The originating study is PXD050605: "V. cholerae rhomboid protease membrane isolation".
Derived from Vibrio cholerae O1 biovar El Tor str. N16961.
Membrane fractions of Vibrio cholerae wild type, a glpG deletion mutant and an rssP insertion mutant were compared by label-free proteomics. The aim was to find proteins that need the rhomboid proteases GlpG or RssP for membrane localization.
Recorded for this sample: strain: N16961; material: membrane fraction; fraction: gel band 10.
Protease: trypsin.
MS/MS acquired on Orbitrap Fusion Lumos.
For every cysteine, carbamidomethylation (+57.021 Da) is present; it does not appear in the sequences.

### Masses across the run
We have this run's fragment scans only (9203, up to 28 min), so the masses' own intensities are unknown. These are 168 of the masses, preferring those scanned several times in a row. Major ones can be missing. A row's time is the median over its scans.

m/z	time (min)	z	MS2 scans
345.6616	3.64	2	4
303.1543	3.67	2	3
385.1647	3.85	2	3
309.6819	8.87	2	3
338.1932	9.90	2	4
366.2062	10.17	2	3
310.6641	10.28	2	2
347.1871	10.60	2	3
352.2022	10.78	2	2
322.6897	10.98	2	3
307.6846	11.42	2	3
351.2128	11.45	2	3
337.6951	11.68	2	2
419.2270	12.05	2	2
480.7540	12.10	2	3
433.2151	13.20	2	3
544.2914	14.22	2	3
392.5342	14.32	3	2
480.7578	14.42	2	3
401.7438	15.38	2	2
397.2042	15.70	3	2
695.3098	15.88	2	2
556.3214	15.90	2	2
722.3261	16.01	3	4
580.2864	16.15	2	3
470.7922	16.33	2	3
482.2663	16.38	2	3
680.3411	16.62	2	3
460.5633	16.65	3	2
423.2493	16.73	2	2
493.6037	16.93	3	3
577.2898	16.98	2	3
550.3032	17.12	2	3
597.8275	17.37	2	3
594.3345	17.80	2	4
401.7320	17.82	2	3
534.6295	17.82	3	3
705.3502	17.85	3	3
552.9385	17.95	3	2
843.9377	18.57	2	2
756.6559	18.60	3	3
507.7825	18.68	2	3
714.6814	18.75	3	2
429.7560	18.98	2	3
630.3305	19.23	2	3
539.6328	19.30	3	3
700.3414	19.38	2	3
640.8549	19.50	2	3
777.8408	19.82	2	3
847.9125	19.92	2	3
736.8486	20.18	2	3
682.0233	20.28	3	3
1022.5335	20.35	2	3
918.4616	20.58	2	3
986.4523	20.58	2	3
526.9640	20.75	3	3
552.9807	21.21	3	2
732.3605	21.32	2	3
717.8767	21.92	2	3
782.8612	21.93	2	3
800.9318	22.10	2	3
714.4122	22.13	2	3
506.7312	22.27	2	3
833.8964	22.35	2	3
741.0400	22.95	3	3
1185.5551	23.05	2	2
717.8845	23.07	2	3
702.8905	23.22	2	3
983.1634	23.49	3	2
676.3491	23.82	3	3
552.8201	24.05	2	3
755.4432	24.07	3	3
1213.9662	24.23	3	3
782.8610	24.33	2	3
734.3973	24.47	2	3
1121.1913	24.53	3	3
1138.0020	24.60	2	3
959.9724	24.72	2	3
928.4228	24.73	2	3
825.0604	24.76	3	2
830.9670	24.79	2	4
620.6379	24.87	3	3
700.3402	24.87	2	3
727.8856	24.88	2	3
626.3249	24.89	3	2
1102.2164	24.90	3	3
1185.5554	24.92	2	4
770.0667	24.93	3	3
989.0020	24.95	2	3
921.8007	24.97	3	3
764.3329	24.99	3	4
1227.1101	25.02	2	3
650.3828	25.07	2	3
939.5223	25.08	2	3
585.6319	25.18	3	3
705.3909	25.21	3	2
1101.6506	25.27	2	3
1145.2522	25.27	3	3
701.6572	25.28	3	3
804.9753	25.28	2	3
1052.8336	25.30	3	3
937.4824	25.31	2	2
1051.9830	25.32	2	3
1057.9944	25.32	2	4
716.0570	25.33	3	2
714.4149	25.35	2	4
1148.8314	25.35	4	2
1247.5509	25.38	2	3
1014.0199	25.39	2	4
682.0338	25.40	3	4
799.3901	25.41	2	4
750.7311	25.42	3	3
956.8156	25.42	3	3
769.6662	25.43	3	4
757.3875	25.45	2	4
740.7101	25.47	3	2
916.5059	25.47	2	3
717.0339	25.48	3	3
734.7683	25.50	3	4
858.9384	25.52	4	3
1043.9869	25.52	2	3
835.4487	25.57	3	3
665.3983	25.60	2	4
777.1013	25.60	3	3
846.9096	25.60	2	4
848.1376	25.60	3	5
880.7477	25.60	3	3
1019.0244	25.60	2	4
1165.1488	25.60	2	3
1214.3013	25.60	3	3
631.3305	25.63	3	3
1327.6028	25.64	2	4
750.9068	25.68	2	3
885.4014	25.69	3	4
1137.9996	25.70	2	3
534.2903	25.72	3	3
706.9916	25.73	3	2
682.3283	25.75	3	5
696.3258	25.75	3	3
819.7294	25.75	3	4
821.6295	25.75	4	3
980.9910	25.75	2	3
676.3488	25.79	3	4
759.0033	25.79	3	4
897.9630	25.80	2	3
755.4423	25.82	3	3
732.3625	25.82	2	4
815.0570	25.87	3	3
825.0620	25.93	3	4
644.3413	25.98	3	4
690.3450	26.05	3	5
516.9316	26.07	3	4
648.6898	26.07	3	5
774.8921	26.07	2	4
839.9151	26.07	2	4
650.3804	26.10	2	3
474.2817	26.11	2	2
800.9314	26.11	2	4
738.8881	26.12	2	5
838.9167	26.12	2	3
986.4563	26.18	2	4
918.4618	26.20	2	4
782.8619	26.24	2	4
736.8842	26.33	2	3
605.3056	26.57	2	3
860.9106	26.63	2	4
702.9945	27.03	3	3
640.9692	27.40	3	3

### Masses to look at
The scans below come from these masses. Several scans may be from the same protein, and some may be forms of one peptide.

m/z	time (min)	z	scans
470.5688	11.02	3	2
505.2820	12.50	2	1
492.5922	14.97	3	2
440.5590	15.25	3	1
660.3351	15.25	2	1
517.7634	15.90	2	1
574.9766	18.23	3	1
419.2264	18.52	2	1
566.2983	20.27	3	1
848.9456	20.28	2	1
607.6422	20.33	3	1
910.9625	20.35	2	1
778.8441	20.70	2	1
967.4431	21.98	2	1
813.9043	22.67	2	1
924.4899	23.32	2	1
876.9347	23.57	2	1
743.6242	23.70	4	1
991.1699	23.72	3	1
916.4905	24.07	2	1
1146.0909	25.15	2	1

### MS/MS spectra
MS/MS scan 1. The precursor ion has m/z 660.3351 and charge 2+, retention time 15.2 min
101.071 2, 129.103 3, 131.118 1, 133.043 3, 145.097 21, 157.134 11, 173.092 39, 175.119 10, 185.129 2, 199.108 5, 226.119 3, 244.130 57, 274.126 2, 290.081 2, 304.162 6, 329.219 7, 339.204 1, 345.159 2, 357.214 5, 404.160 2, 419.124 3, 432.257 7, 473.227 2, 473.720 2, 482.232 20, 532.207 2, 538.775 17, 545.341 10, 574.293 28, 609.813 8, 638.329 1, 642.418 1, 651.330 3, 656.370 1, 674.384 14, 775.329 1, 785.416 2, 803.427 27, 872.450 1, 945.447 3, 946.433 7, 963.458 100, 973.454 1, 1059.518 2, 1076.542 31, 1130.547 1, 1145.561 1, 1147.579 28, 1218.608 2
Call: TAAICEELKER (confidence 99%)
Source protein: Glycerol kinase (glpK, Q9KLJ9)
Explained peaks: 133.043 -> C(cam) immonium | 145.097 -> a_2 | 157.134 -> int AI-CO | 173.092 -> b_2 | 175.119 -> y_1 | 185.129 -> int AI | 226.119 -> b_3-H2O | 244.130 -> b_3 | 290.081 -> int CE | 304.162 -> y_2 | 329.219 -> a_4 | 339.204 -> b_4-H2O | 345.159 -> int AIC | 357.214 -> b_4 | 419.124 -> int CEE | 432.257 -> y_3 | 473.227 -> y_7-H2O(2+) | 473.720 -> y_7-NH3(2+) | 482.232 -> y_7(2+) | 532.207 -> int ICEE | 538.775 -> y_8(2+) | 545.341 -> y_4 | 574.293 -> y_9(2+) | 609.813 -> y_10(2+) | 651.330 -> precursor-H2O(2+) | 656.370 -> y_5-H2O | 674.384 -> y_5 | 775.329 -> b_7 | 785.416 -> y_6-H2O | 803.427 -> y_6 | 945.447 -> y_7-H2O | 946.433 -> y_7-NH3 | 963.458 -> y_7 | 1059.518 -> y_8-NH3 | 1076.542 -> y_8 | 1130.547 -> y_9-NH3 | 1145.561 -> b_10 | 1147.579 -> y_9 | 1218.608 -> y_10

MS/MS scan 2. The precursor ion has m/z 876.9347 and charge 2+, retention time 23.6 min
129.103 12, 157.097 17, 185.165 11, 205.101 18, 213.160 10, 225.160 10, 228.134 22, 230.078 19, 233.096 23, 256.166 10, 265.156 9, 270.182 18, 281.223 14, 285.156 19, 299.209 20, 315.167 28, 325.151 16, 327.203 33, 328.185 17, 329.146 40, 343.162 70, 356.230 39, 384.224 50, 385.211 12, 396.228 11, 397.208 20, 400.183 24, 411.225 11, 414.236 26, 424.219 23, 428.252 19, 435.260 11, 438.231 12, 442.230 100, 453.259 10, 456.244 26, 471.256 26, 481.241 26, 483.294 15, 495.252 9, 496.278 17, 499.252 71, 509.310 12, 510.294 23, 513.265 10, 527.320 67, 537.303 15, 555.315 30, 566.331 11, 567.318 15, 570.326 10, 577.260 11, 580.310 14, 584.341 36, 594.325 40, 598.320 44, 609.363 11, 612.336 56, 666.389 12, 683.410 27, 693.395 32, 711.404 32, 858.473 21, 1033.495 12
Call: TMLFNINTLQWDEK (confidence 60%)
Source protein: Glycerol kinase (glpK, Q9KLJ9), if the peptide is right
Explained peaks: 129.103 -> y_1-H2O | 205.101 -> a_2 | 233.096 -> b_2 | 577.260 -> y_4 | 1033.495 -> y_8

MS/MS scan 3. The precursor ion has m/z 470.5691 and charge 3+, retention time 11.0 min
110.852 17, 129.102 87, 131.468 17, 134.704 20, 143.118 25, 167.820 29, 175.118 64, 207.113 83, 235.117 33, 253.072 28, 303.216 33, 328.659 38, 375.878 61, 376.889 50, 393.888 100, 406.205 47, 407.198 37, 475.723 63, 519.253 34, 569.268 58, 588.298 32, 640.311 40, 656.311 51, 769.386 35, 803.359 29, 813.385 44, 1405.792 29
Call: SFKPHHDEEKR (confidence 99%)
Source protein: Glycerol kinase (glpK, Q9KLJ9)
Explained peaks: 175.118 -> y_1 | 207.113 -> a_2 | 303.216 -> y_2 | 407.198 -> y_6(2+) | 475.723 -> y_7(2+) | 588.298 -> y_9(2+) | 813.385 -> y_6

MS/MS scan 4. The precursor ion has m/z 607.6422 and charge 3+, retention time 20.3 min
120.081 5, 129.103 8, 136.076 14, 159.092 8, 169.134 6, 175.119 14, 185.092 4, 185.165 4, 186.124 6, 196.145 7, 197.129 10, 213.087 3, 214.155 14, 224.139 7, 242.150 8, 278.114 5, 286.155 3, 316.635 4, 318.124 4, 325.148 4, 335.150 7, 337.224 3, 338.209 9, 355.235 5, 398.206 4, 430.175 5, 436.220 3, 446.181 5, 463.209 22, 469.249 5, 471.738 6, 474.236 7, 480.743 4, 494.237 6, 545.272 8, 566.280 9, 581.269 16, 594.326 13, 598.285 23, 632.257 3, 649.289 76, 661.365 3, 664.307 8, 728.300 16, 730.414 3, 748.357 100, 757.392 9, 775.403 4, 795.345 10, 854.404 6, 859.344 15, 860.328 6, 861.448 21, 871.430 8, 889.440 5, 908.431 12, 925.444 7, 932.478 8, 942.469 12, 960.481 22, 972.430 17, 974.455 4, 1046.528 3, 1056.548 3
Call: ETGKPVYNAIVWQCR (confidence 99%)
Source protein: Glycerol kinase (glpK, Q9KLJ9)
Explained peaks: 136.076 -> Y immonium | 159.092 -> W immonium | 169.134 -> int PV-CO | 175.119 -> y_1 | 186.124 -> int GK | 197.129 -> int PV | 213.087 -> b_2-H2O | 278.114 -> int YN | 286.155 -> int VW | 316.635 -> y_4-NH3(2+) | 318.124 -> y_2-NH3 | 325.148 -> y_4(2+) | 335.150 -> y_2 | 398.206 -> b_4-H2O | 436.220 -> b_8-H2O(2+) | 446.181 -> y_3-NH3 | 463.209 -> y_3 | 471.738 -> b_9-H2O(2+) | 474.236 -> int PVYN | 480.743 -> b_9(2+) | 545.272 -> int PVYNA | 594.326 -> b_6-H2O | 632.257 -> y_4-NH3 | 649.289 -> y_4 | 748.357 -> y_5 | 757.392 -> b_7-H2O | 775.403 -> b_7 | 861.448 -> y_6 | 871.430 -> b_8-H2O | 889.440 -> b_8 | 932.478 -> y_7 | 942.469 -> b_9-H2O | 960.481 -> b_9 | 1046.528 -> y_8 | 1056.548 -> b_10-NH3

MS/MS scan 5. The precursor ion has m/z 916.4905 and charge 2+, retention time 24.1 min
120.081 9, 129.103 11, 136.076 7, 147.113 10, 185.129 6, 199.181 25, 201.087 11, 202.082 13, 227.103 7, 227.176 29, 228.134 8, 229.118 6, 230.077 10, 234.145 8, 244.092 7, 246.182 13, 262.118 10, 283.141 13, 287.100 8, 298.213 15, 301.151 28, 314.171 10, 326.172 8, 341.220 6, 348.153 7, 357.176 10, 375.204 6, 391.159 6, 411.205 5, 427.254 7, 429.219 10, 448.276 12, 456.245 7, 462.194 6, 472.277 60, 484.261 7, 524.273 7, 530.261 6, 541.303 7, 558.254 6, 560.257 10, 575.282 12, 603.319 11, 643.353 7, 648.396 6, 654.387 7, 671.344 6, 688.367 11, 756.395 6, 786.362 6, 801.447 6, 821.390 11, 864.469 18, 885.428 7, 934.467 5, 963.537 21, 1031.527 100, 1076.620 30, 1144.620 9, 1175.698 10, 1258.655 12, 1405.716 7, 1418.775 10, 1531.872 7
Call: ILAEFNIPLSMMPEVK (confidence 99%)
Source protein: Glycerol kinase (glpK, Q9KLJ9)
Explained peaks: 120.081 -> F immonium | 129.103 -> y_1-H2O | 147.113 -> y_1 | 185.129 -> int LA | 199.181 -> a_2 | 201.087 -> int AE | 227.103 -> int PE | 227.176 -> b_2 | 228.134 -> int NI | 229.118 -> int EV | 246.182 -> y_2 | 262.118 -> int FN | 298.213 -> b_3 | 314.171 -> int LAE | 326.172 -> int PEV | 348.153 -> int AEF | 375.204 -> int FNI | 391.159 -> int EFN | 427.254 -> b_4 | 429.219 -> int PLSM | 472.277 -> y_4 | 560.257 -> int PLSMM | 603.319 -> y_5 | 671.344 -> b_6-NH3 | 688.367 -> b_6 | 801.447 -> b_7 | 821.390 -> y_7 | 934.467 -> y_8 | 1031.527 -> y_9 | 1144.620 -> y_10 | 1258.655 -> y_11 | 1405.716 -> y_12
Probably mixed in: NSVLDQVIVTDSITLSK (2+, m/z 916.50): 202.082 -> b_2 | 234.145 -> y_2 | 301.151 -> b_3 | 448.276 -> y_4 | 648.396 -> y_6 | 864.469 -> y_8 | 963.537 -> y_9 | 1076.620 -> y_10 | 1418.775 -> y_13

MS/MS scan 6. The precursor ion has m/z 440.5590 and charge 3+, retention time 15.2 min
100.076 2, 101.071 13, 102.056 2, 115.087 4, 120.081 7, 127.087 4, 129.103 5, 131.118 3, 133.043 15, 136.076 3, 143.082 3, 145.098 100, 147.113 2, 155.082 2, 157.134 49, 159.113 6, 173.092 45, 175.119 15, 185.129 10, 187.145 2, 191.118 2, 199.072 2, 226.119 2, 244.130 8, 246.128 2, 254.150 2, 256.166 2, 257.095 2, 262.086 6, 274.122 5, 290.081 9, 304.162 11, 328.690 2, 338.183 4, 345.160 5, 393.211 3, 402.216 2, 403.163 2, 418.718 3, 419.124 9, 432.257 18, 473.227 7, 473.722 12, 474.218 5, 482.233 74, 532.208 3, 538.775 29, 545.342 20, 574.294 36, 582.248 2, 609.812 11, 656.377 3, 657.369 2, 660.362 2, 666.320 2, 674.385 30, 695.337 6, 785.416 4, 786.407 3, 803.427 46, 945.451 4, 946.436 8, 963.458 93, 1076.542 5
Same neutral mass as scan 1, in a different charge state and at about the same time. Recurring here: scan 1's y_5, y_6, y_7, y_7(2+), y_8, y_8(2+), y_9(2+) and y_10(2+).
Call: TAAICEELKER (confidence 99%)
Source protein: Glycerol kinase (glpK, Q9KLJ9)
Explained peaks: 102.056 -> E immonium | 115.087 -> int AA-CO | 133.043 -> C(cam) immonium | 143.082 -> int AA | 145.098 -> a_2 | 155.082 -> b_2-H2O | 157.134 -> int AI-CO | 173.092 -> b_2 | 175.119 -> y_1 | 185.129 -> int AI | 226.119 -> b_3-H2O | 244.130 -> b_3 | 246.128 -> int IC-CO | 256.166 -> int AAI | 262.086 -> int CE-CO | 274.122 -> int IC | 290.081 -> int CE | 304.162 -> y_2 | 328.690 -> y_5-H2O(2+) | 345.160 -> int AIC | 393.211 -> y_6-H2O(2+) | 402.216 -> y_6(2+) | 403.163 -> int ICE | 419.124 -> int CEE | 432.257 -> y_3 | 473.227 -> y_7-H2O(2+) | 473.722 -> y_7-NH3(2+) | 482.233 -> y_7(2+) | 532.208 -> int ICEE | 538.775 -> y_8(2+) | 545.342 -> y_4 | 574.294 -> y_9(2+) | 609.812 -> y_10(2+) | 656.377 -> y_5-H2O | 674.385 -> y_5 | 785.416 -> y_6-H2O | 786.407 -> y_6-NH3 | 803.427 -> y_6 | 945.451 -> y_7-H2O | 946.436 -> y_7-NH3 | 963.458 -> y_7 | 1076.542 -> y_8

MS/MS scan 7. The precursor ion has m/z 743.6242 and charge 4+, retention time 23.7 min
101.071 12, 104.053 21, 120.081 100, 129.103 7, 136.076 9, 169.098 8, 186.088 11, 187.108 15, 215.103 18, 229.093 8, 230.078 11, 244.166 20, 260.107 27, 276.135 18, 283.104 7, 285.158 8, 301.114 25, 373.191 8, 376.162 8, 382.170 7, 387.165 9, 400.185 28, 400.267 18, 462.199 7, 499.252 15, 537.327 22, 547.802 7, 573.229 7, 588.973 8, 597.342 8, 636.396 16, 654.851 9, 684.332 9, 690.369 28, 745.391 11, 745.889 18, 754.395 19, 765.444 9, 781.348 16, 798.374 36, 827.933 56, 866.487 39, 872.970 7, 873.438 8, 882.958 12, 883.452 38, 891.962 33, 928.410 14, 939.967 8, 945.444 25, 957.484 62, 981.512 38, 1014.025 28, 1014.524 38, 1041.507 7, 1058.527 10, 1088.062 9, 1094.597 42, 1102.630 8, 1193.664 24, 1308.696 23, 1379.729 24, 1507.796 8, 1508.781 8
Call: VDGGAVANNFLMQFQADVLDTEVHRPK (confidence 99%)
Source protein: Glycerol kinase (glpK, Q9KLJ9)
Explained peaks: 101.071 -> Q immonium | 104.053 -> M immonium | 120.081 -> F immonium | 129.103 -> y_1-H2O | 186.088 -> int AN | 187.108 -> a_2 | 215.103 -> b_2 | 229.093 -> int NN | 230.078 -> int DGG | 244.166 -> y_2 | 260.107 -> int MQ | 276.135 -> int QF | 285.158 -> int VAN | 301.114 -> int DGGA | 373.191 -> int LMQ | 376.162 -> int NNF | 382.170 -> b_5-H2O | 400.185 -> b_5 | 400.267 -> y_3 | 462.199 -> int FQAD | 499.252 -> b_6 | 537.327 -> y_4 | 547.802 -> y_9(2+) | 597.342 -> y_10(2+) | 636.396 -> y_5 | 654.851 -> y_11(2+) | 684.332 -> b_8 | 690.369 -> y_12(2+) | 745.391 -> y_13-H2O(2+) | 745.889 -> y_13-NH3(2+) | 754.395 -> y_13(2+) | 765.444 -> y_6 | 781.348 -> b_9-NH3 | 798.374 -> b_9 | 827.933 -> y_14(2+) | 866.487 -> y_7 | 882.958 -> y_15-H2O(2+) | 883.452 -> y_15-NH3(2+) | 891.962 -> y_15(2+) | 928.410 -> b_10-NH3 | 945.444 -> b_10 | 957.484 -> y_16(2+) | 981.512 -> y_8 | 1014.025 -> y_17(2+) | 1014.524 -> y_17(2+) M+1 | 1041.507 -> b_11-NH3 | 1058.527 -> b_11 | 1094.597 -> y_9 | 1193.664 -> y_10 | 1308.696 -> y_11 | 1379.729 -> y_12 | 1507.796 -> y_13

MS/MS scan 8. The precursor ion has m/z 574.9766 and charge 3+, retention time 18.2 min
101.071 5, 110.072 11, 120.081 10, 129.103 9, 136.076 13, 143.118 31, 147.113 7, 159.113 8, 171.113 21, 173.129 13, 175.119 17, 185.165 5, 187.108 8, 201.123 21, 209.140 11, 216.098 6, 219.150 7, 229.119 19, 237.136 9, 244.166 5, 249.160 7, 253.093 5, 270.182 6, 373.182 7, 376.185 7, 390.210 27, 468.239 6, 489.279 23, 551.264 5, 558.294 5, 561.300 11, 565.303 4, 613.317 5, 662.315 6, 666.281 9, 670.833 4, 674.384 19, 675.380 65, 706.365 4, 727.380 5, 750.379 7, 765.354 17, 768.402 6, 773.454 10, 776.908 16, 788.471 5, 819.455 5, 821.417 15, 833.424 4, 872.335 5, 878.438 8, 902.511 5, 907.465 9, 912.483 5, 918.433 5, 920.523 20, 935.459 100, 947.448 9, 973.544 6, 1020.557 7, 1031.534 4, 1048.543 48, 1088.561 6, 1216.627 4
Call: AVVLDHDANIVSVSQR (confidence 99%)
Source protein: Glycerol kinase (glpK, Q9KLJ9)
Explained peaks: 101.071 -> Q immonium | 110.072 -> H immonium | 143.118 -> a_2 | 159.113 -> int VS-CO | 171.113 -> b_2 | 175.119 -> y_1 | 187.108 -> int VS | 216.098 -> int SQ | 253.093 -> int DH | 270.182 -> b_3 | 373.182 -> y_3-NH3 | 390.210 -> y_3 | 489.279 -> y_4 | 565.303 -> b_11-H2O(2+) | 613.317 -> y_11(2+) | 662.315 -> y_12-NH3(2+) | 670.833 -> y_12(2+) | 675.380 -> y_6 | 727.380 -> y_13(2+) | 750.379 -> b_7 | 768.402 -> y_14-NH3(2+) | 776.908 -> y_14(2+) | 788.471 -> y_7 | 821.417 -> b_8 | 902.511 -> y_8 | 907.465 -> a_9 | 918.433 -> b_9-NH3 | 935.459 -> b_9 | 973.544 -> y_9 | 1048.543 -> b_10 | 1216.627 -> b_12-H2O
Probably mixed in: VEFVITQGQK (2+, m/z 574.82): 147.113 -> y_1 | 229.119 -> b_2 | 376.185 -> b_3 | 561.300 -> y_5 | 674.384 -> y_6 | 773.454 -> y_7 | 920.523 -> y_8

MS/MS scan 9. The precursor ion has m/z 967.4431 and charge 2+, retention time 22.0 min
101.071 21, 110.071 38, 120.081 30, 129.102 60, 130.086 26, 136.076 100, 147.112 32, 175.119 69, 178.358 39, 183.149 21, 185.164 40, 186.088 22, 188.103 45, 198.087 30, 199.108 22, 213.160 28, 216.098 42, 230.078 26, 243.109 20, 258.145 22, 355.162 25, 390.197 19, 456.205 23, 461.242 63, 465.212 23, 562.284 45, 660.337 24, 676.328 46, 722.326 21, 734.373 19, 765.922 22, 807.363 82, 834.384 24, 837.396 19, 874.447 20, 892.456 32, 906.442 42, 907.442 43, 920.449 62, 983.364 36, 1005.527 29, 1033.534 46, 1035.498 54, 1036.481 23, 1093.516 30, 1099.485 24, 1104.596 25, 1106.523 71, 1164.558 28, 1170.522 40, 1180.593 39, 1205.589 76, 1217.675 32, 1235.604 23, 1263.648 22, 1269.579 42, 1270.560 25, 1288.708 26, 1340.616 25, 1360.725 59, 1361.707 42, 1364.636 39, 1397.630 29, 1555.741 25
Call: NTYGTGCFLLMNTGQEK (confidence 99%)
Source protein: Glycerol kinase (glpK, Q9KLJ9)
Explained peaks: 101.071 -> Q immonium | 120.081 -> F immonium | 129.102 -> y_1-H2O | 130.086 -> y_1-NH3 | 136.076 -> Y immonium | 147.112 -> y_1 | 188.103 -> a_2 | 198.087 -> b_2-H2O | 216.098 -> b_2 | 258.145 -> y_2-H2O | 461.242 -> y_4 | 562.284 -> y_5 | 676.328 -> y_6 | 807.363 -> y_7 | 920.449 -> y_8 | 1033.534 -> y_9 | 1180.593 -> y_10 | 1340.616 -> y_11 | 1397.630 -> y_12 | 1555.741 -> y_14

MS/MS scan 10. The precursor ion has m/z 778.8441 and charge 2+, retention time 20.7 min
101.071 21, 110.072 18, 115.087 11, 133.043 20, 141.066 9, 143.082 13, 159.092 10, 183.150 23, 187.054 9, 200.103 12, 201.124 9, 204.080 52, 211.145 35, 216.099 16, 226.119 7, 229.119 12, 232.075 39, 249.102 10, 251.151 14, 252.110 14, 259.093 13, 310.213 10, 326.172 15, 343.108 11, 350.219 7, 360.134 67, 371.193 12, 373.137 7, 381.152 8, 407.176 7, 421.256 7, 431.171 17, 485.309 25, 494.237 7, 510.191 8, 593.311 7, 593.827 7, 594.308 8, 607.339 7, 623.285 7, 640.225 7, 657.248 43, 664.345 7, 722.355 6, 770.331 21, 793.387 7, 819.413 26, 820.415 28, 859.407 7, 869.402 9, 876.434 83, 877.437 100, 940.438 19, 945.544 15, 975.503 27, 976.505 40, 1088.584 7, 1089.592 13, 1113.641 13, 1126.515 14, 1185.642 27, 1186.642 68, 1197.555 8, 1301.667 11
Call: CAQAWAVLHNEEE (confidence 99%)
Source protein: Glycerol kinase (glpK, Q9KLJ9)
Explained peaks: 101.071 -> Q immonium | 110.072 -> H immonium | 133.043 -> a_1 | 159.092 -> W immonium | 204.080 -> a_2 | 232.075 -> b_2 | 259.093 -> y_2-H2O | 343.108 -> b_3-NH3 | 350.219 -> int VLH | 360.134 -> b_3 | 373.137 -> int NEE | 381.152 -> int HNE | 421.256 -> int AVLH | 431.171 -> b_4 | 494.237 -> int LHNE | 510.191 -> int HNEE | 640.225 -> y_5-NH3 | 657.248 -> y_5 | 770.331 -> y_6 | 869.402 -> y_7 | 940.438 -> y_8 | 1126.515 -> y_9 | 1197.555 -> y_10
Probably mixed in: AAIDPLVGPQAYQGR (2+, m/z 778.41): 143.082 -> b_2 | 371.193 -> b_4 | 722.355 -> y_6 | 819.413 -> y_7 | 876.434 -> y_8 | 975.503 -> y_9 | 1088.584 -> y_10 | 1185.642 -> y_11

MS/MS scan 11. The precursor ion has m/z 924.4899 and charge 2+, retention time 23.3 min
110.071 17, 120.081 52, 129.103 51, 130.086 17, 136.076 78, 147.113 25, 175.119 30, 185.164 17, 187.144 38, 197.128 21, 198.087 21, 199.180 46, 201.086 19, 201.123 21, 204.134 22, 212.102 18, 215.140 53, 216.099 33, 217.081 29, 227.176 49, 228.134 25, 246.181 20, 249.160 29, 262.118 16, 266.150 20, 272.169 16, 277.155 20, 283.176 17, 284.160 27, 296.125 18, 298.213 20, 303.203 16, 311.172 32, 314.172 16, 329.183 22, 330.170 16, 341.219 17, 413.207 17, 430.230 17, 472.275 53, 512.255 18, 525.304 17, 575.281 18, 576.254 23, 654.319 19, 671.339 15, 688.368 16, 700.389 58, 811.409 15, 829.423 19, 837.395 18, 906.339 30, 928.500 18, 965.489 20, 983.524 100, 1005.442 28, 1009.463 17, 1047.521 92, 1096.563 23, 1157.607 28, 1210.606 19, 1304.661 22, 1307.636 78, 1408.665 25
Call: ILAEFNIPLSM[Oxidation]MPEVK (confidence 50%); ILAEFNIPLSMM[Oxidation]PEVK (confidence 40%)
These differ only in where the modification sits.
Source protein: Glycerol kinase (glpK, Q9KLJ9)
Explained peaks for the first candidate: 120.081 -> F immonium | 129.103 -> y_1-H2O | 130.086 -> y_1-NH3 | 147.113 -> y_1 | 199.180 -> a_2 | 227.176 -> b_2 | 246.181 -> y_2 | 298.213 -> b_3 | 314.172 -> int LAE | 472.275 -> y_4 | 576.254 -> int PLSM[Oxidation]M | 671.339 -> b_6-NH3 | 688.368 -> b_6 | 811.409 -> y_14(2+) | 837.395 -> y_7 | 983.524 -> y_9-CH4SO | 1047.521 -> y_9

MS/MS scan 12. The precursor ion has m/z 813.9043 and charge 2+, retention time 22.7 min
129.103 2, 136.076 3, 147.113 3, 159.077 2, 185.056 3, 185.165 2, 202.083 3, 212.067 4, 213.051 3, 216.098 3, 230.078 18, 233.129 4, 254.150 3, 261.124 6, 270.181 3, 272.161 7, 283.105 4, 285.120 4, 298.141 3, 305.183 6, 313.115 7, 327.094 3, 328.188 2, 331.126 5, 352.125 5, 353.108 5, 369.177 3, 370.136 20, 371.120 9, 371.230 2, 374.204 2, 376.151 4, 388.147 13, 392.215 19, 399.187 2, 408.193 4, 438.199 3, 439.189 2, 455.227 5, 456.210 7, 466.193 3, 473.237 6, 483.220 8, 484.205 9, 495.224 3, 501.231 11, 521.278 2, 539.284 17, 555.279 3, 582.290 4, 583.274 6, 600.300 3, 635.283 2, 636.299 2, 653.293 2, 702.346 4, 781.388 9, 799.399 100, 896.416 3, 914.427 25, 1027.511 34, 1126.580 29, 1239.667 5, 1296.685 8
Call: DNTGLVLDPYFSGTK (confidence 99%)
Source protein: Glycerol kinase (glpK, Q9KLJ9)
Explained peaks: 129.103 -> y_1-H2O | 136.076 -> Y immonium | 147.113 -> y_1 | 159.077 -> int TG | 202.083 -> a_2 | 212.067 -> b_2-H2O | 213.051 -> b_2-NH3 | 216.098 -> int NT | 230.078 -> b_2 | 233.129 -> int PY-CO | 254.150 -> int TGL-H2O | 261.124 -> int PY | 270.181 -> int GLV | 272.161 -> int TGL | 305.183 -> y_3 | 313.115 -> b_3-H2O | 328.188 -> int VLD | 331.126 -> b_3 | 370.136 -> b_4-H2O | 371.120 -> b_4-NH3 | 371.230 -> int TGLV | 374.204 -> y_4-H2O | 376.151 -> int DPY | 388.147 -> b_4 | 392.215 -> y_4 | 408.193 -> int PYF | 473.237 -> a_5 | 483.220 -> b_5-H2O | 484.205 -> b_5-NH3 | 495.224 -> int PYFS | 501.231 -> b_5 | 521.278 -> y_5-H2O | 539.284 -> y_5 | 555.279 -> y_10-NH3(2+) | 582.290 -> b_6-H2O | 583.274 -> b_6-NH3 | 600.300 -> b_6 | 653.293 -> int PYFSGT | 702.346 -> y_6 | 781.388 -> y_7-H2O | 799.399 -> y_7 | 896.416 -> y_8-H2O | 914.427 -> y_8 | 1027.511 -> y_9 | 1126.580 -> y_10 | 1239.667 -> y_11 | 1296.685 -> y_12

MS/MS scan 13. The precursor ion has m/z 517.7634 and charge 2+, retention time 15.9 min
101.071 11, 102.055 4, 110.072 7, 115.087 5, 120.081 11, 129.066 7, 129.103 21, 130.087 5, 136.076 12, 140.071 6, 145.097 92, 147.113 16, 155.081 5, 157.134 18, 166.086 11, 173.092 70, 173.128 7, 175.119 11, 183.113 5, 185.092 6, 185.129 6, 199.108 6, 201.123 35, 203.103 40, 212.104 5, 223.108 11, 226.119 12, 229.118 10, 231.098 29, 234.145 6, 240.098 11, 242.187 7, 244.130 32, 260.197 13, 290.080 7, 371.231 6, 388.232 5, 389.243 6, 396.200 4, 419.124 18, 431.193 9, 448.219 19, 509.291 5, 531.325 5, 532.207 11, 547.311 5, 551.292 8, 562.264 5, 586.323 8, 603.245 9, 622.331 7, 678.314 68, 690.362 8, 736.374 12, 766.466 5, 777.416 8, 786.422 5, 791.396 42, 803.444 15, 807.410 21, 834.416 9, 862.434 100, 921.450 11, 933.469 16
Relative to scan 6, the neutral mass is about 285.14 Da lighter. Shared peaks include that scan's b_2 and b_3. Moved by the same mass: scan 6's y_3 to 147.113 (y_1 here), y_4 to 260.197 (y_2 here), y_5 to 389.243 (y_3 here), y_7 to 678.314 (y_5 here), y_8 to 791.396 (y_6 here).
Call: TAAICEELK (confidence 99%)
Source protein: Glycerol kinase (glpK, Q9KLJ9)
Explained peaks: 102.055 -> E immonium | 129.103 -> y_1-H2O | 130.087 -> y_1-NH3 | 145.097 -> a_2 | 147.113 -> y_1 | 155.081 -> b_2-H2O | 157.134 -> int AI-CO | 173.092 -> b_2 | 185.129 -> int AI | 226.119 -> b_3-H2O | 242.187 -> y_2-H2O | 244.130 -> b_3 | 260.197 -> y_2 | 290.080 -> int CE | 371.231 -> y_3-H2O | 389.243 -> y_3 | 396.200 -> y_6(2+) | 419.124 -> int CEE | 532.207 -> int ICEE | 678.314 -> y_5 | 791.396 -> y_6 | 862.434 -> y_7 | 933.469 -> y_8

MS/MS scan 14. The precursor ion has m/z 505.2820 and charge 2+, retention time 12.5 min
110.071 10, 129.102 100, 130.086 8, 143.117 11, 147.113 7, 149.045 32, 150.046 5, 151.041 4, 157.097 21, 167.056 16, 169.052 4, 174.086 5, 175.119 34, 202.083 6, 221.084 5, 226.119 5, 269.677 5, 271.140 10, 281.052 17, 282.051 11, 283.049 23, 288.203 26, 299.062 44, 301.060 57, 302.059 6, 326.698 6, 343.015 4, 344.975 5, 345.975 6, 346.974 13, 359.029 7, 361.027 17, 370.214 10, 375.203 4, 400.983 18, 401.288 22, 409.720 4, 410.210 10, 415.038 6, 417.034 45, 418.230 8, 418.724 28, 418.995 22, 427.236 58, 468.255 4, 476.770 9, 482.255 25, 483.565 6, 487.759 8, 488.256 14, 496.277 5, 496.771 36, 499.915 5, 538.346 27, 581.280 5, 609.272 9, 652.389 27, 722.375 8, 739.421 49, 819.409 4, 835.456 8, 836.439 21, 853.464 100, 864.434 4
Call: GVNSNHIIR (confidence 99%)
Source protein: Glycerol kinase (glpK, Q9KLJ9)
Explained peaks: 110.071 -> H immonium | 129.102 -> a_2 | 157.097 -> b_2 | 174.086 -> int NS-CO | 175.119 -> y_1 | 202.083 -> int NS | 269.677 -> y_4(2+) | 271.140 -> b_3 | 288.203 -> y_2 | 326.698 -> y_5(2+) | 370.214 -> y_6(2+) | 401.288 -> y_3 | 418.230 -> b_8(2+) | 418.724 -> y_7-NH3(2+) | 427.236 -> y_7(2+) | 468.255 -> y_8-NH3(2+) | 476.770 -> y_8(2+) | 496.277 -> precursor-H2O(2+) | 496.771 -> precursor-NH3(2+) | 538.346 -> y_4 | 581.280 -> a_6 | 609.272 -> b_6 | 652.389 -> y_5 | 739.421 -> y_6 | 836.439 -> y_7-NH3 | 853.464 -> y_7

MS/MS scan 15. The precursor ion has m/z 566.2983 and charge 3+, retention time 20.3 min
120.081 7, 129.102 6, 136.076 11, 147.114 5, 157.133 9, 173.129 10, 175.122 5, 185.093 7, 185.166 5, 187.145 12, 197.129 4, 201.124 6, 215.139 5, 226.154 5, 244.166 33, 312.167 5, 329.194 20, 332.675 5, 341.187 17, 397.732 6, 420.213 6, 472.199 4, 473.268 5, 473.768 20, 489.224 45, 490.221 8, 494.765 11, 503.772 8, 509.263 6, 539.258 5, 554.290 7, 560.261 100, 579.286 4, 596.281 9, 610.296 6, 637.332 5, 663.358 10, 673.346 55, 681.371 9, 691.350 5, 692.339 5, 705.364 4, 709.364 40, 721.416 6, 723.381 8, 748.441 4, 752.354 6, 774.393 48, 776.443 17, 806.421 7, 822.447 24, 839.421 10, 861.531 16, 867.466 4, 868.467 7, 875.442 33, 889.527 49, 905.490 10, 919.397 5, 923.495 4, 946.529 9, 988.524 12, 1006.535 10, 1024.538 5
Call: VTSHNGLLTTLACGPR (confidence 99%)
Source protein: Glycerol kinase (glpK, Q9KLJ9)
Explained peaks: 173.129 -> a_2 | 175.122 -> y_1 | 187.145 -> int LT-CO | 197.129 -> int LT-H2O | 201.124 -> b_2 | 215.139 -> int LT | 312.167 -> y_3-NH3 | 329.194 -> y_3 | 472.199 -> y_4-NH3 | 489.224 -> y_4 | 494.765 -> y_9(2+) | 503.772 -> b_10-H2O(2+) | 539.258 -> b_5 | 560.261 -> y_5 | 596.281 -> b_6 | 673.346 -> y_6 | 681.371 -> a_7 | 691.350 -> b_7-H2O | 692.339 -> b_7-NH3 | 705.364 -> y_13(2+) | 709.364 -> b_7 | 774.393 -> y_7 | 822.447 -> b_8 | 875.442 -> y_8 | 905.490 -> b_9-H2O | 923.495 -> b_9 | 988.524 -> y_9 | 1006.535 -> b_10-H2O | 1024.538 -> b_10

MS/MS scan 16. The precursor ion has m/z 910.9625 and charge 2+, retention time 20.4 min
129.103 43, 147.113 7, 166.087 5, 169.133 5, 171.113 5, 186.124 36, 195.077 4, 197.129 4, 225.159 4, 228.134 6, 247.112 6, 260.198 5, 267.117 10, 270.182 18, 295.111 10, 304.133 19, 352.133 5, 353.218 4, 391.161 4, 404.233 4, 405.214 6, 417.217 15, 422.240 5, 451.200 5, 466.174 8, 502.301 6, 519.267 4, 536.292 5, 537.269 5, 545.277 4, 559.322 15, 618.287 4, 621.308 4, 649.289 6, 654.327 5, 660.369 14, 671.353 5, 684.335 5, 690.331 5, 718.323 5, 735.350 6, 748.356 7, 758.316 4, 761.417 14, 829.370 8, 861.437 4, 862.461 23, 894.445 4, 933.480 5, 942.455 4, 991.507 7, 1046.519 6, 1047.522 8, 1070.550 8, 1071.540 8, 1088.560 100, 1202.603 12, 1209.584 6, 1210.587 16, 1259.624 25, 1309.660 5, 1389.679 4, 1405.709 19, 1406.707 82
Same neutral mass as scan 4, in a different charge state and at about the same time. Recurring here: that scan's y_4, y_5, y_6 and y_8.
Call: ETGKPVYNAIVWQCR (confidence 90%)
Source protein: Glycerol kinase (glpK, Q9KLJ9)
Explained peaks: 649.289 -> y_4 | 671.353 -> b_12-NH3(2+) | 748.356 -> y_5 | 861.437 -> y_6 | 1046.519 -> y_8 | 1047.522 -> y_8 M+1 | 1209.584 -> y_9 | 1405.709 -> y_11
Probably mixed in: IGVM[Oxidation]FGNPETTTGGNALK (2+, m/z 911.96): 147.113 -> y_1 | 171.113 -> b_2 | 260.198 -> y_2 | 270.182 -> b_3 | 417.217 -> b_4 | 502.301 -> y_5 | 559.322 -> y_6 | 621.308 -> b_6 | 660.369 -> y_7 | 735.350 -> b_7 | 761.417 -> y_8 | 862.461 -> y_9 | 991.507 -> y_10 | 1088.560 -> y_11 | 1202.603 -> y_12 | 1259.624 -> y_13

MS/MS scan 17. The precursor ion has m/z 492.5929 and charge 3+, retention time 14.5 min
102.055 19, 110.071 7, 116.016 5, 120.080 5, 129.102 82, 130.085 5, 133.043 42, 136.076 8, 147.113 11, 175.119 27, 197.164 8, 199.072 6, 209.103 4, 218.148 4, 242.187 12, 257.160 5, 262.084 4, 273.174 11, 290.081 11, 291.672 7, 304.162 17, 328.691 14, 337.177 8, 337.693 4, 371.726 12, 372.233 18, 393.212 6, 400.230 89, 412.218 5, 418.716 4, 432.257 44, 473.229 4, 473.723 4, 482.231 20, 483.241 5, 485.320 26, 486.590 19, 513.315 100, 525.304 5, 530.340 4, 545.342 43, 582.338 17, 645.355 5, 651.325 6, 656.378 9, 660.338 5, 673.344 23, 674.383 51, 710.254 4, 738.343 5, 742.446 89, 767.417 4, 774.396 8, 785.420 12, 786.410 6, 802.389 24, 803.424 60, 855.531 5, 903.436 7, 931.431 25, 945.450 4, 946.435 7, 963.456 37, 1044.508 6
Against scan 1, this peptide measures about 156.10 Da heavier. The peaks in common include that scan's y_1, y_2, y_3, y_4, y_5, y_6, y_7 and y_7(2+). Shifted by that mass: scan 1's b_3 to 400.230 (b_4 here), b_4 to 513.315 (b_5 here), b_7 to 931.431 (b_8 here).
Call: RTAAICEELKER (confidence 99%)
Source protein: Glycerol kinase (glpK, Q9KLJ9)
Explained peaks: 102.055 -> E immonium | 133.043 -> C(cam) immonium | 175.119 -> y_1 | 242.187 -> int LK | 257.160 -> b_5(2+) | 262.084 -> int CE-CO | 273.174 -> y_4(2+) | 290.081 -> int CE | 304.162 -> y_2 | 328.691 -> y_5-H2O(2+) | 337.177 -> b_6(2+) | 337.693 -> y_5(2+) | 372.233 -> a_4 | 393.212 -> y_6-H2O(2+) | 400.230 -> b_4 | 432.257 -> y_3 | 473.229 -> y_7-H2O(2+) | 473.723 -> y_7-NH3(2+) | 482.231 -> y_7(2+) | 485.320 -> a_5 | 486.590 -> precursor-H2O(3+) | 513.315 -> b_5 | 545.342 -> y_4 | 645.355 -> a_6 | 651.325 -> b_11(2+) | 656.378 -> y_5-H2O | 660.338 -> y_11(2+) | 673.344 -> b_6 | 674.383 -> y_5 | 774.396 -> a_7 | 785.420 -> y_6-H2O | 802.389 -> b_7 | 803.424 -> y_6 | 903.436 -> a_8 | 931.431 -> b_8 | 945.450 -> y_7-H2O | 946.435 -> y_7-NH3 | 963.456 -> y_7 | 1044.508 -> b_9

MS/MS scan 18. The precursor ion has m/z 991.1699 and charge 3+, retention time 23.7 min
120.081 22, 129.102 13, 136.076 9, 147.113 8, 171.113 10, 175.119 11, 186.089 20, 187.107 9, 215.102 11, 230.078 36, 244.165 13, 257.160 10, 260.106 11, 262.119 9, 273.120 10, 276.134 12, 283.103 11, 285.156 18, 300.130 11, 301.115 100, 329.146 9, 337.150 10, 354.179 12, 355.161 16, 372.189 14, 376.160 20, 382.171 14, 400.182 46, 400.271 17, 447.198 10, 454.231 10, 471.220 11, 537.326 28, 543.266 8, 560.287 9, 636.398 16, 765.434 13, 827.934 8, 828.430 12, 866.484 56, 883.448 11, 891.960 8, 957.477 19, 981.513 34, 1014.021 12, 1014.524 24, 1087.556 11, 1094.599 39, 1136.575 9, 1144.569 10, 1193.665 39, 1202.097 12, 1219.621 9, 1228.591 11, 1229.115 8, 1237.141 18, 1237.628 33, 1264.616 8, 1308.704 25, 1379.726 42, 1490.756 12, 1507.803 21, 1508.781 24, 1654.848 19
Same neutral mass as scan 7, at another charge and at about the same time. Shared peaks include that scan's y_10, y_11, y_12, y_13, y_14(2+), y_15(2+), y_16(2+) and y_17(2+).
Call: VDGGAVANNFLMQFQADVLDTEVHRPK (confidence 90%)
Source protein: Glycerol kinase (glpK, Q9KLJ9)
Explained peaks: 120.081 -> F immonium | 129.102 -> y_1-H2O | 147.113 -> y_1 | 171.113 -> int AV | 186.089 -> int AN | 187.107 -> a_2 | 215.102 -> b_2 | 230.078 -> int DGG | 244.165 -> y_2 | 260.106 -> int MQ | 262.119 -> int NF | 276.134 -> int QF | 285.156 -> int VAN | 300.130 -> int ANN | 301.115 -> int DGGA | 329.146 -> b_4 | 372.189 -> a_5 | 376.160 -> int NNF | 382.171 -> b_5-H2O | 400.182 -> b_5 | 400.271 -> y_3 | 447.198 -> int ANNF | 537.326 -> y_4 | 636.398 -> y_5 | 765.434 -> y_6 | 827.934 -> y_14(2+) | 828.430 -> y_14(2+) M+1 | 866.484 -> y_7 | 883.448 -> y_15-NH3(2+) | 891.960 -> y_15(2+) | 957.477 -> y_16(2+) | 981.513 -> y_8 | 1014.021 -> y_17(2+) | 1014.524 -> y_17(2+) M+1 | 1087.556 -> y_18(2+) | 1094.599 -> y_9 | 1144.569 -> y_19(2+) | 1193.665 -> y_10 | 1228.591 -> y_21-NH3(2+) | 1308.704 -> y_11 | 1379.726 -> y_12 | 1490.756 -> y_13-NH3 | 1507.803 -> y_13 | 1654.848 -> y_14

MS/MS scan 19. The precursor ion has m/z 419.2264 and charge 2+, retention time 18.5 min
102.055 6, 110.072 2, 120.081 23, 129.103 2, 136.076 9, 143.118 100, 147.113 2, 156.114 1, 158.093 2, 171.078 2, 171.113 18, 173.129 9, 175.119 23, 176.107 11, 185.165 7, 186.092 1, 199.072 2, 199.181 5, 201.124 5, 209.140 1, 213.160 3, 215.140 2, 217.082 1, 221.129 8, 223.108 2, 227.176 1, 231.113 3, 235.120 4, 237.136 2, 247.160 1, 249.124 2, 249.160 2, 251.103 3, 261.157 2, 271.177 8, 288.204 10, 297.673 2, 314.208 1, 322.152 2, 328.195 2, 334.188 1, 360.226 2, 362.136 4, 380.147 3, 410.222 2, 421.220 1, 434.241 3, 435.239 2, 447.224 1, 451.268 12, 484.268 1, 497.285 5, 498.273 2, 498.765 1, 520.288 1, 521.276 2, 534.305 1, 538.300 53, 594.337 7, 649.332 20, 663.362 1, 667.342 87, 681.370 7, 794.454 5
Call: GLESYIR (confidence 99%)
Source protein: Glycerol kinase (glpK, Q9KLJ9)
Explained peaks: 102.055 -> E immonium | 136.076 -> Y immonium | 143.118 -> a_2 | 158.093 -> y_1-NH3 | 171.113 -> b_2 | 175.119 -> y_1 | 199.072 -> int ES-H2O | 217.082 -> int ES | 223.108 -> int SY-CO | 251.103 -> int SY | 271.177 -> y_2-NH3 | 288.204 -> y_2 | 362.136 -> int ESY-H2O | 380.147 -> int ESY | 410.222 -> precursor-H2O(2+) | 434.241 -> y_3-NH3 | 451.268 -> y_3 | 520.288 -> y_4-H2O | 521.276 -> y_4-NH3 | 538.300 -> y_4 | 649.332 -> y_5-H2O | 667.342 -> y_5
Probably mixed in: FTVLISPHVNK (3+, m/z 418.91): 147.113 -> y_1 | 249.124 -> b_2 | 261.157 -> y_2 | 360.226 -> y_3 | 497.285 -> y_4 | 594.337 -> y_5 | 681.370 -> y_6 | 794.454 -> y_7

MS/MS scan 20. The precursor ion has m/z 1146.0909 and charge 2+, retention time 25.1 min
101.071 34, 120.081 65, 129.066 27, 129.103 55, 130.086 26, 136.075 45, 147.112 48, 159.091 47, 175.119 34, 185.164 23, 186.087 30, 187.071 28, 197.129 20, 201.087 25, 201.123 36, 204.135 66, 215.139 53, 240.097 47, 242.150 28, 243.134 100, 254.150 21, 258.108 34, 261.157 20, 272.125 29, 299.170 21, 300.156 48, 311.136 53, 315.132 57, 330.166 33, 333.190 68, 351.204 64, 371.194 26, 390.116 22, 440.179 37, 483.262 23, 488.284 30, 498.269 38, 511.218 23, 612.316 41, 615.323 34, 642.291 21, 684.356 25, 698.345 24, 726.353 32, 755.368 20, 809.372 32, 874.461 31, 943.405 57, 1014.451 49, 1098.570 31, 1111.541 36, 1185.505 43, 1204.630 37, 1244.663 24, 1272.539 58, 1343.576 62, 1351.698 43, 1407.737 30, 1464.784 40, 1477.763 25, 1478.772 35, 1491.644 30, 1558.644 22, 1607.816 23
Call: EQAEAGQLLFGTVDTWLVWK (confidence 90%)
Source protein: Glycerol kinase (glpK, Q9KLJ9)
Explained peaks: 101.071 -> Q immonium | 120.081 -> F immonium | 129.103 -> y_1-H2O | 130.086 -> y_1-NH3 | 147.112 -> y_1 | 159.091 -> W immonium | 240.097 -> b_2-H2O | 258.108 -> b_2 | 272.125 -> int AEA | 299.170 -> int GQL | 311.136 -> b_3-H2O | 333.190 -> y_2 | 440.179 -> b_4-H2O | 809.372 -> b_8-H2O | 1204.630 -> y_10 | 1351.698 -> y_11 | 1464.784 -> y_12
Probably mixed in: LEIGEQM[Oxidation]MASGNAGCNNFFGK (2+, m/z 1146.00): 204.135 -> y_2 | 243.134 -> b_2 | 351.204 -> y_3 | 498.269 -> y_4 | 726.353 -> y_6 | 943.405 -> y_8 | 1185.505 -> y_11 | 1272.539 -> y_12 | 1343.576 -> y_13

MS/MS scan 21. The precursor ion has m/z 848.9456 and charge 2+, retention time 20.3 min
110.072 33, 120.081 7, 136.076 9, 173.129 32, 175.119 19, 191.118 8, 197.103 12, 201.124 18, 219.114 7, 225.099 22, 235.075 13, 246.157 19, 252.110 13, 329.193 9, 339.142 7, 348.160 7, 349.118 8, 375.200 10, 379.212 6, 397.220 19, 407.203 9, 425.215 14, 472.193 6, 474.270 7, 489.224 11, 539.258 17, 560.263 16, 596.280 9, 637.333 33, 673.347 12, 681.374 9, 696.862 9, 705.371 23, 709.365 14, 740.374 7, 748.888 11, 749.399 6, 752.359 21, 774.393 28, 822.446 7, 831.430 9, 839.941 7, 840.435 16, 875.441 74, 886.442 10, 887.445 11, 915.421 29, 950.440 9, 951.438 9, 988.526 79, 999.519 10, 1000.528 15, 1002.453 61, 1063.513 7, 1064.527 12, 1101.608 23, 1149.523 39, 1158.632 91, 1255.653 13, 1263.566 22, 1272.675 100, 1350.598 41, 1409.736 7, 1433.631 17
Same neutral mass as scan 15, at another charge and at about the same time. Shared peaks include scan 15's y_3, y_4, y_5, y_6, y_7, y_8, y_9 and y_13(2+).
Call: VTSHNGLLTTLACGPR (confidence 99%)
Source protein: Glycerol kinase (glpK, Q9KLJ9)
Explained peaks: 110.072 -> H immonium | 173.129 -> a_2 | 175.119 -> y_1 | 197.103 -> int SH-CO | 201.124 -> b_2 | 225.099 -> int SH | 252.110 -> int HN | 329.193 -> y_3 | 339.142 -> int SHN | 397.220 -> a_4 | 407.203 -> b_4-H2O | 425.215 -> b_4 | 472.193 -> y_4-NH3 | 489.224 -> y_4 | 539.258 -> b_5 | 560.263 -> y_5 | 596.280 -> b_6 | 673.347 -> y_6 | 696.862 -> y_13-NH3(2+) | 705.371 -> y_13(2+) | 709.365 -> b_7 | 740.374 -> y_14-NH3(2+) | 748.888 -> y_14(2+) | 774.393 -> y_7 | 822.446 -> b_8 | 839.941 -> precursor-H2O(2+) | 840.435 -> precursor-NH3(2+) | 875.441 -> y_8 | 988.526 -> y_9 | 1101.608 -> y_10 | 1158.632 -> y_11 | 1255.653 -> y_12-NH3 | 1272.675 -> y_12 | 1409.736 -> y_13
Probably mixed in: TVM[Oxidation]SNFSYDYVEAR (2+, m/z 849.38): 246.157 -> y_2 | 348.160 -> b_3 | 375.200 -> y_3 | 474.270 -> y_4 | 637.333 -> y_5 | 752.359 -> y_6 | 915.421 -> y_7 | 1002.453 -> y_8 | 1149.523 -> y_9 | 1263.566 -> y_10 | 1350.598 -> y_11

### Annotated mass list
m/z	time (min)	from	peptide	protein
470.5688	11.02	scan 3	SFKPHHDEEKR	glpK
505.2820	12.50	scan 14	GVNSNHIIR	glpK
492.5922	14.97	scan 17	RTAAICEELKER	glpK
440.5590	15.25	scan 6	TAAICEELKER	glpK
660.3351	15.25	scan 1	TAAICEELKER	glpK
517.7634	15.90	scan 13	TAAICEELK	glpK
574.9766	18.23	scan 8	AVVLDHDANIVSVSQR	glpK
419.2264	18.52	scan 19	GLESYIR	glpK
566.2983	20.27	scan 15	VTSHNGLLTTLACGPR	glpK
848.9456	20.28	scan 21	VTSHNGLLTTLACGPR	glpK
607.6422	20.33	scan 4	ETGKPVYNAIVWQCR	glpK
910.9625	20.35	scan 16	ETGKPVYNAIVWQCR	glpK
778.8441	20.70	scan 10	CAQAWAVLHNEEE	glpK
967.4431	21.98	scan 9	NTYGTGCFLLMNTGQEK	glpK
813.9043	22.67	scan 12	DNTGLVLDPYFSGTK	glpK
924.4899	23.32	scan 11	ILAEFNIPLSM[Oxidation]MPEVK (site uncertain)	glpK
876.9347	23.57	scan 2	TMLFNINTLQWDEK (uncertain)	glpK, if the peptide is right
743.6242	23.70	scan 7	VDGGAVANNFLMQFQADVLDTEVHRPK	glpK
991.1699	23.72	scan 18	VDGGAVANNFLMQFQADVLDTEVHRPK	glpK
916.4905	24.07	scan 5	ILAEFNIPLSMMPEVK	glpK
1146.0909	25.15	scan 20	EQAEAGQLLFGTVDTWLVWK	glpK

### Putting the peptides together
- Scans 1, 3, 4, 5, 6, 7, 8, 9, 10, 11, 12, 13, 14, 15, 16, 17, 18, 19, 20 and 21: 15 peptides of Glycerol kinase (glpK, Q9KLJ9). These scans cover residues 19-34, 93-141, 154-173, 204-219, 264-296, 371-379, 409-435, 470-480 and 493-505 of its 505 residues. Scan 2 may belong here too.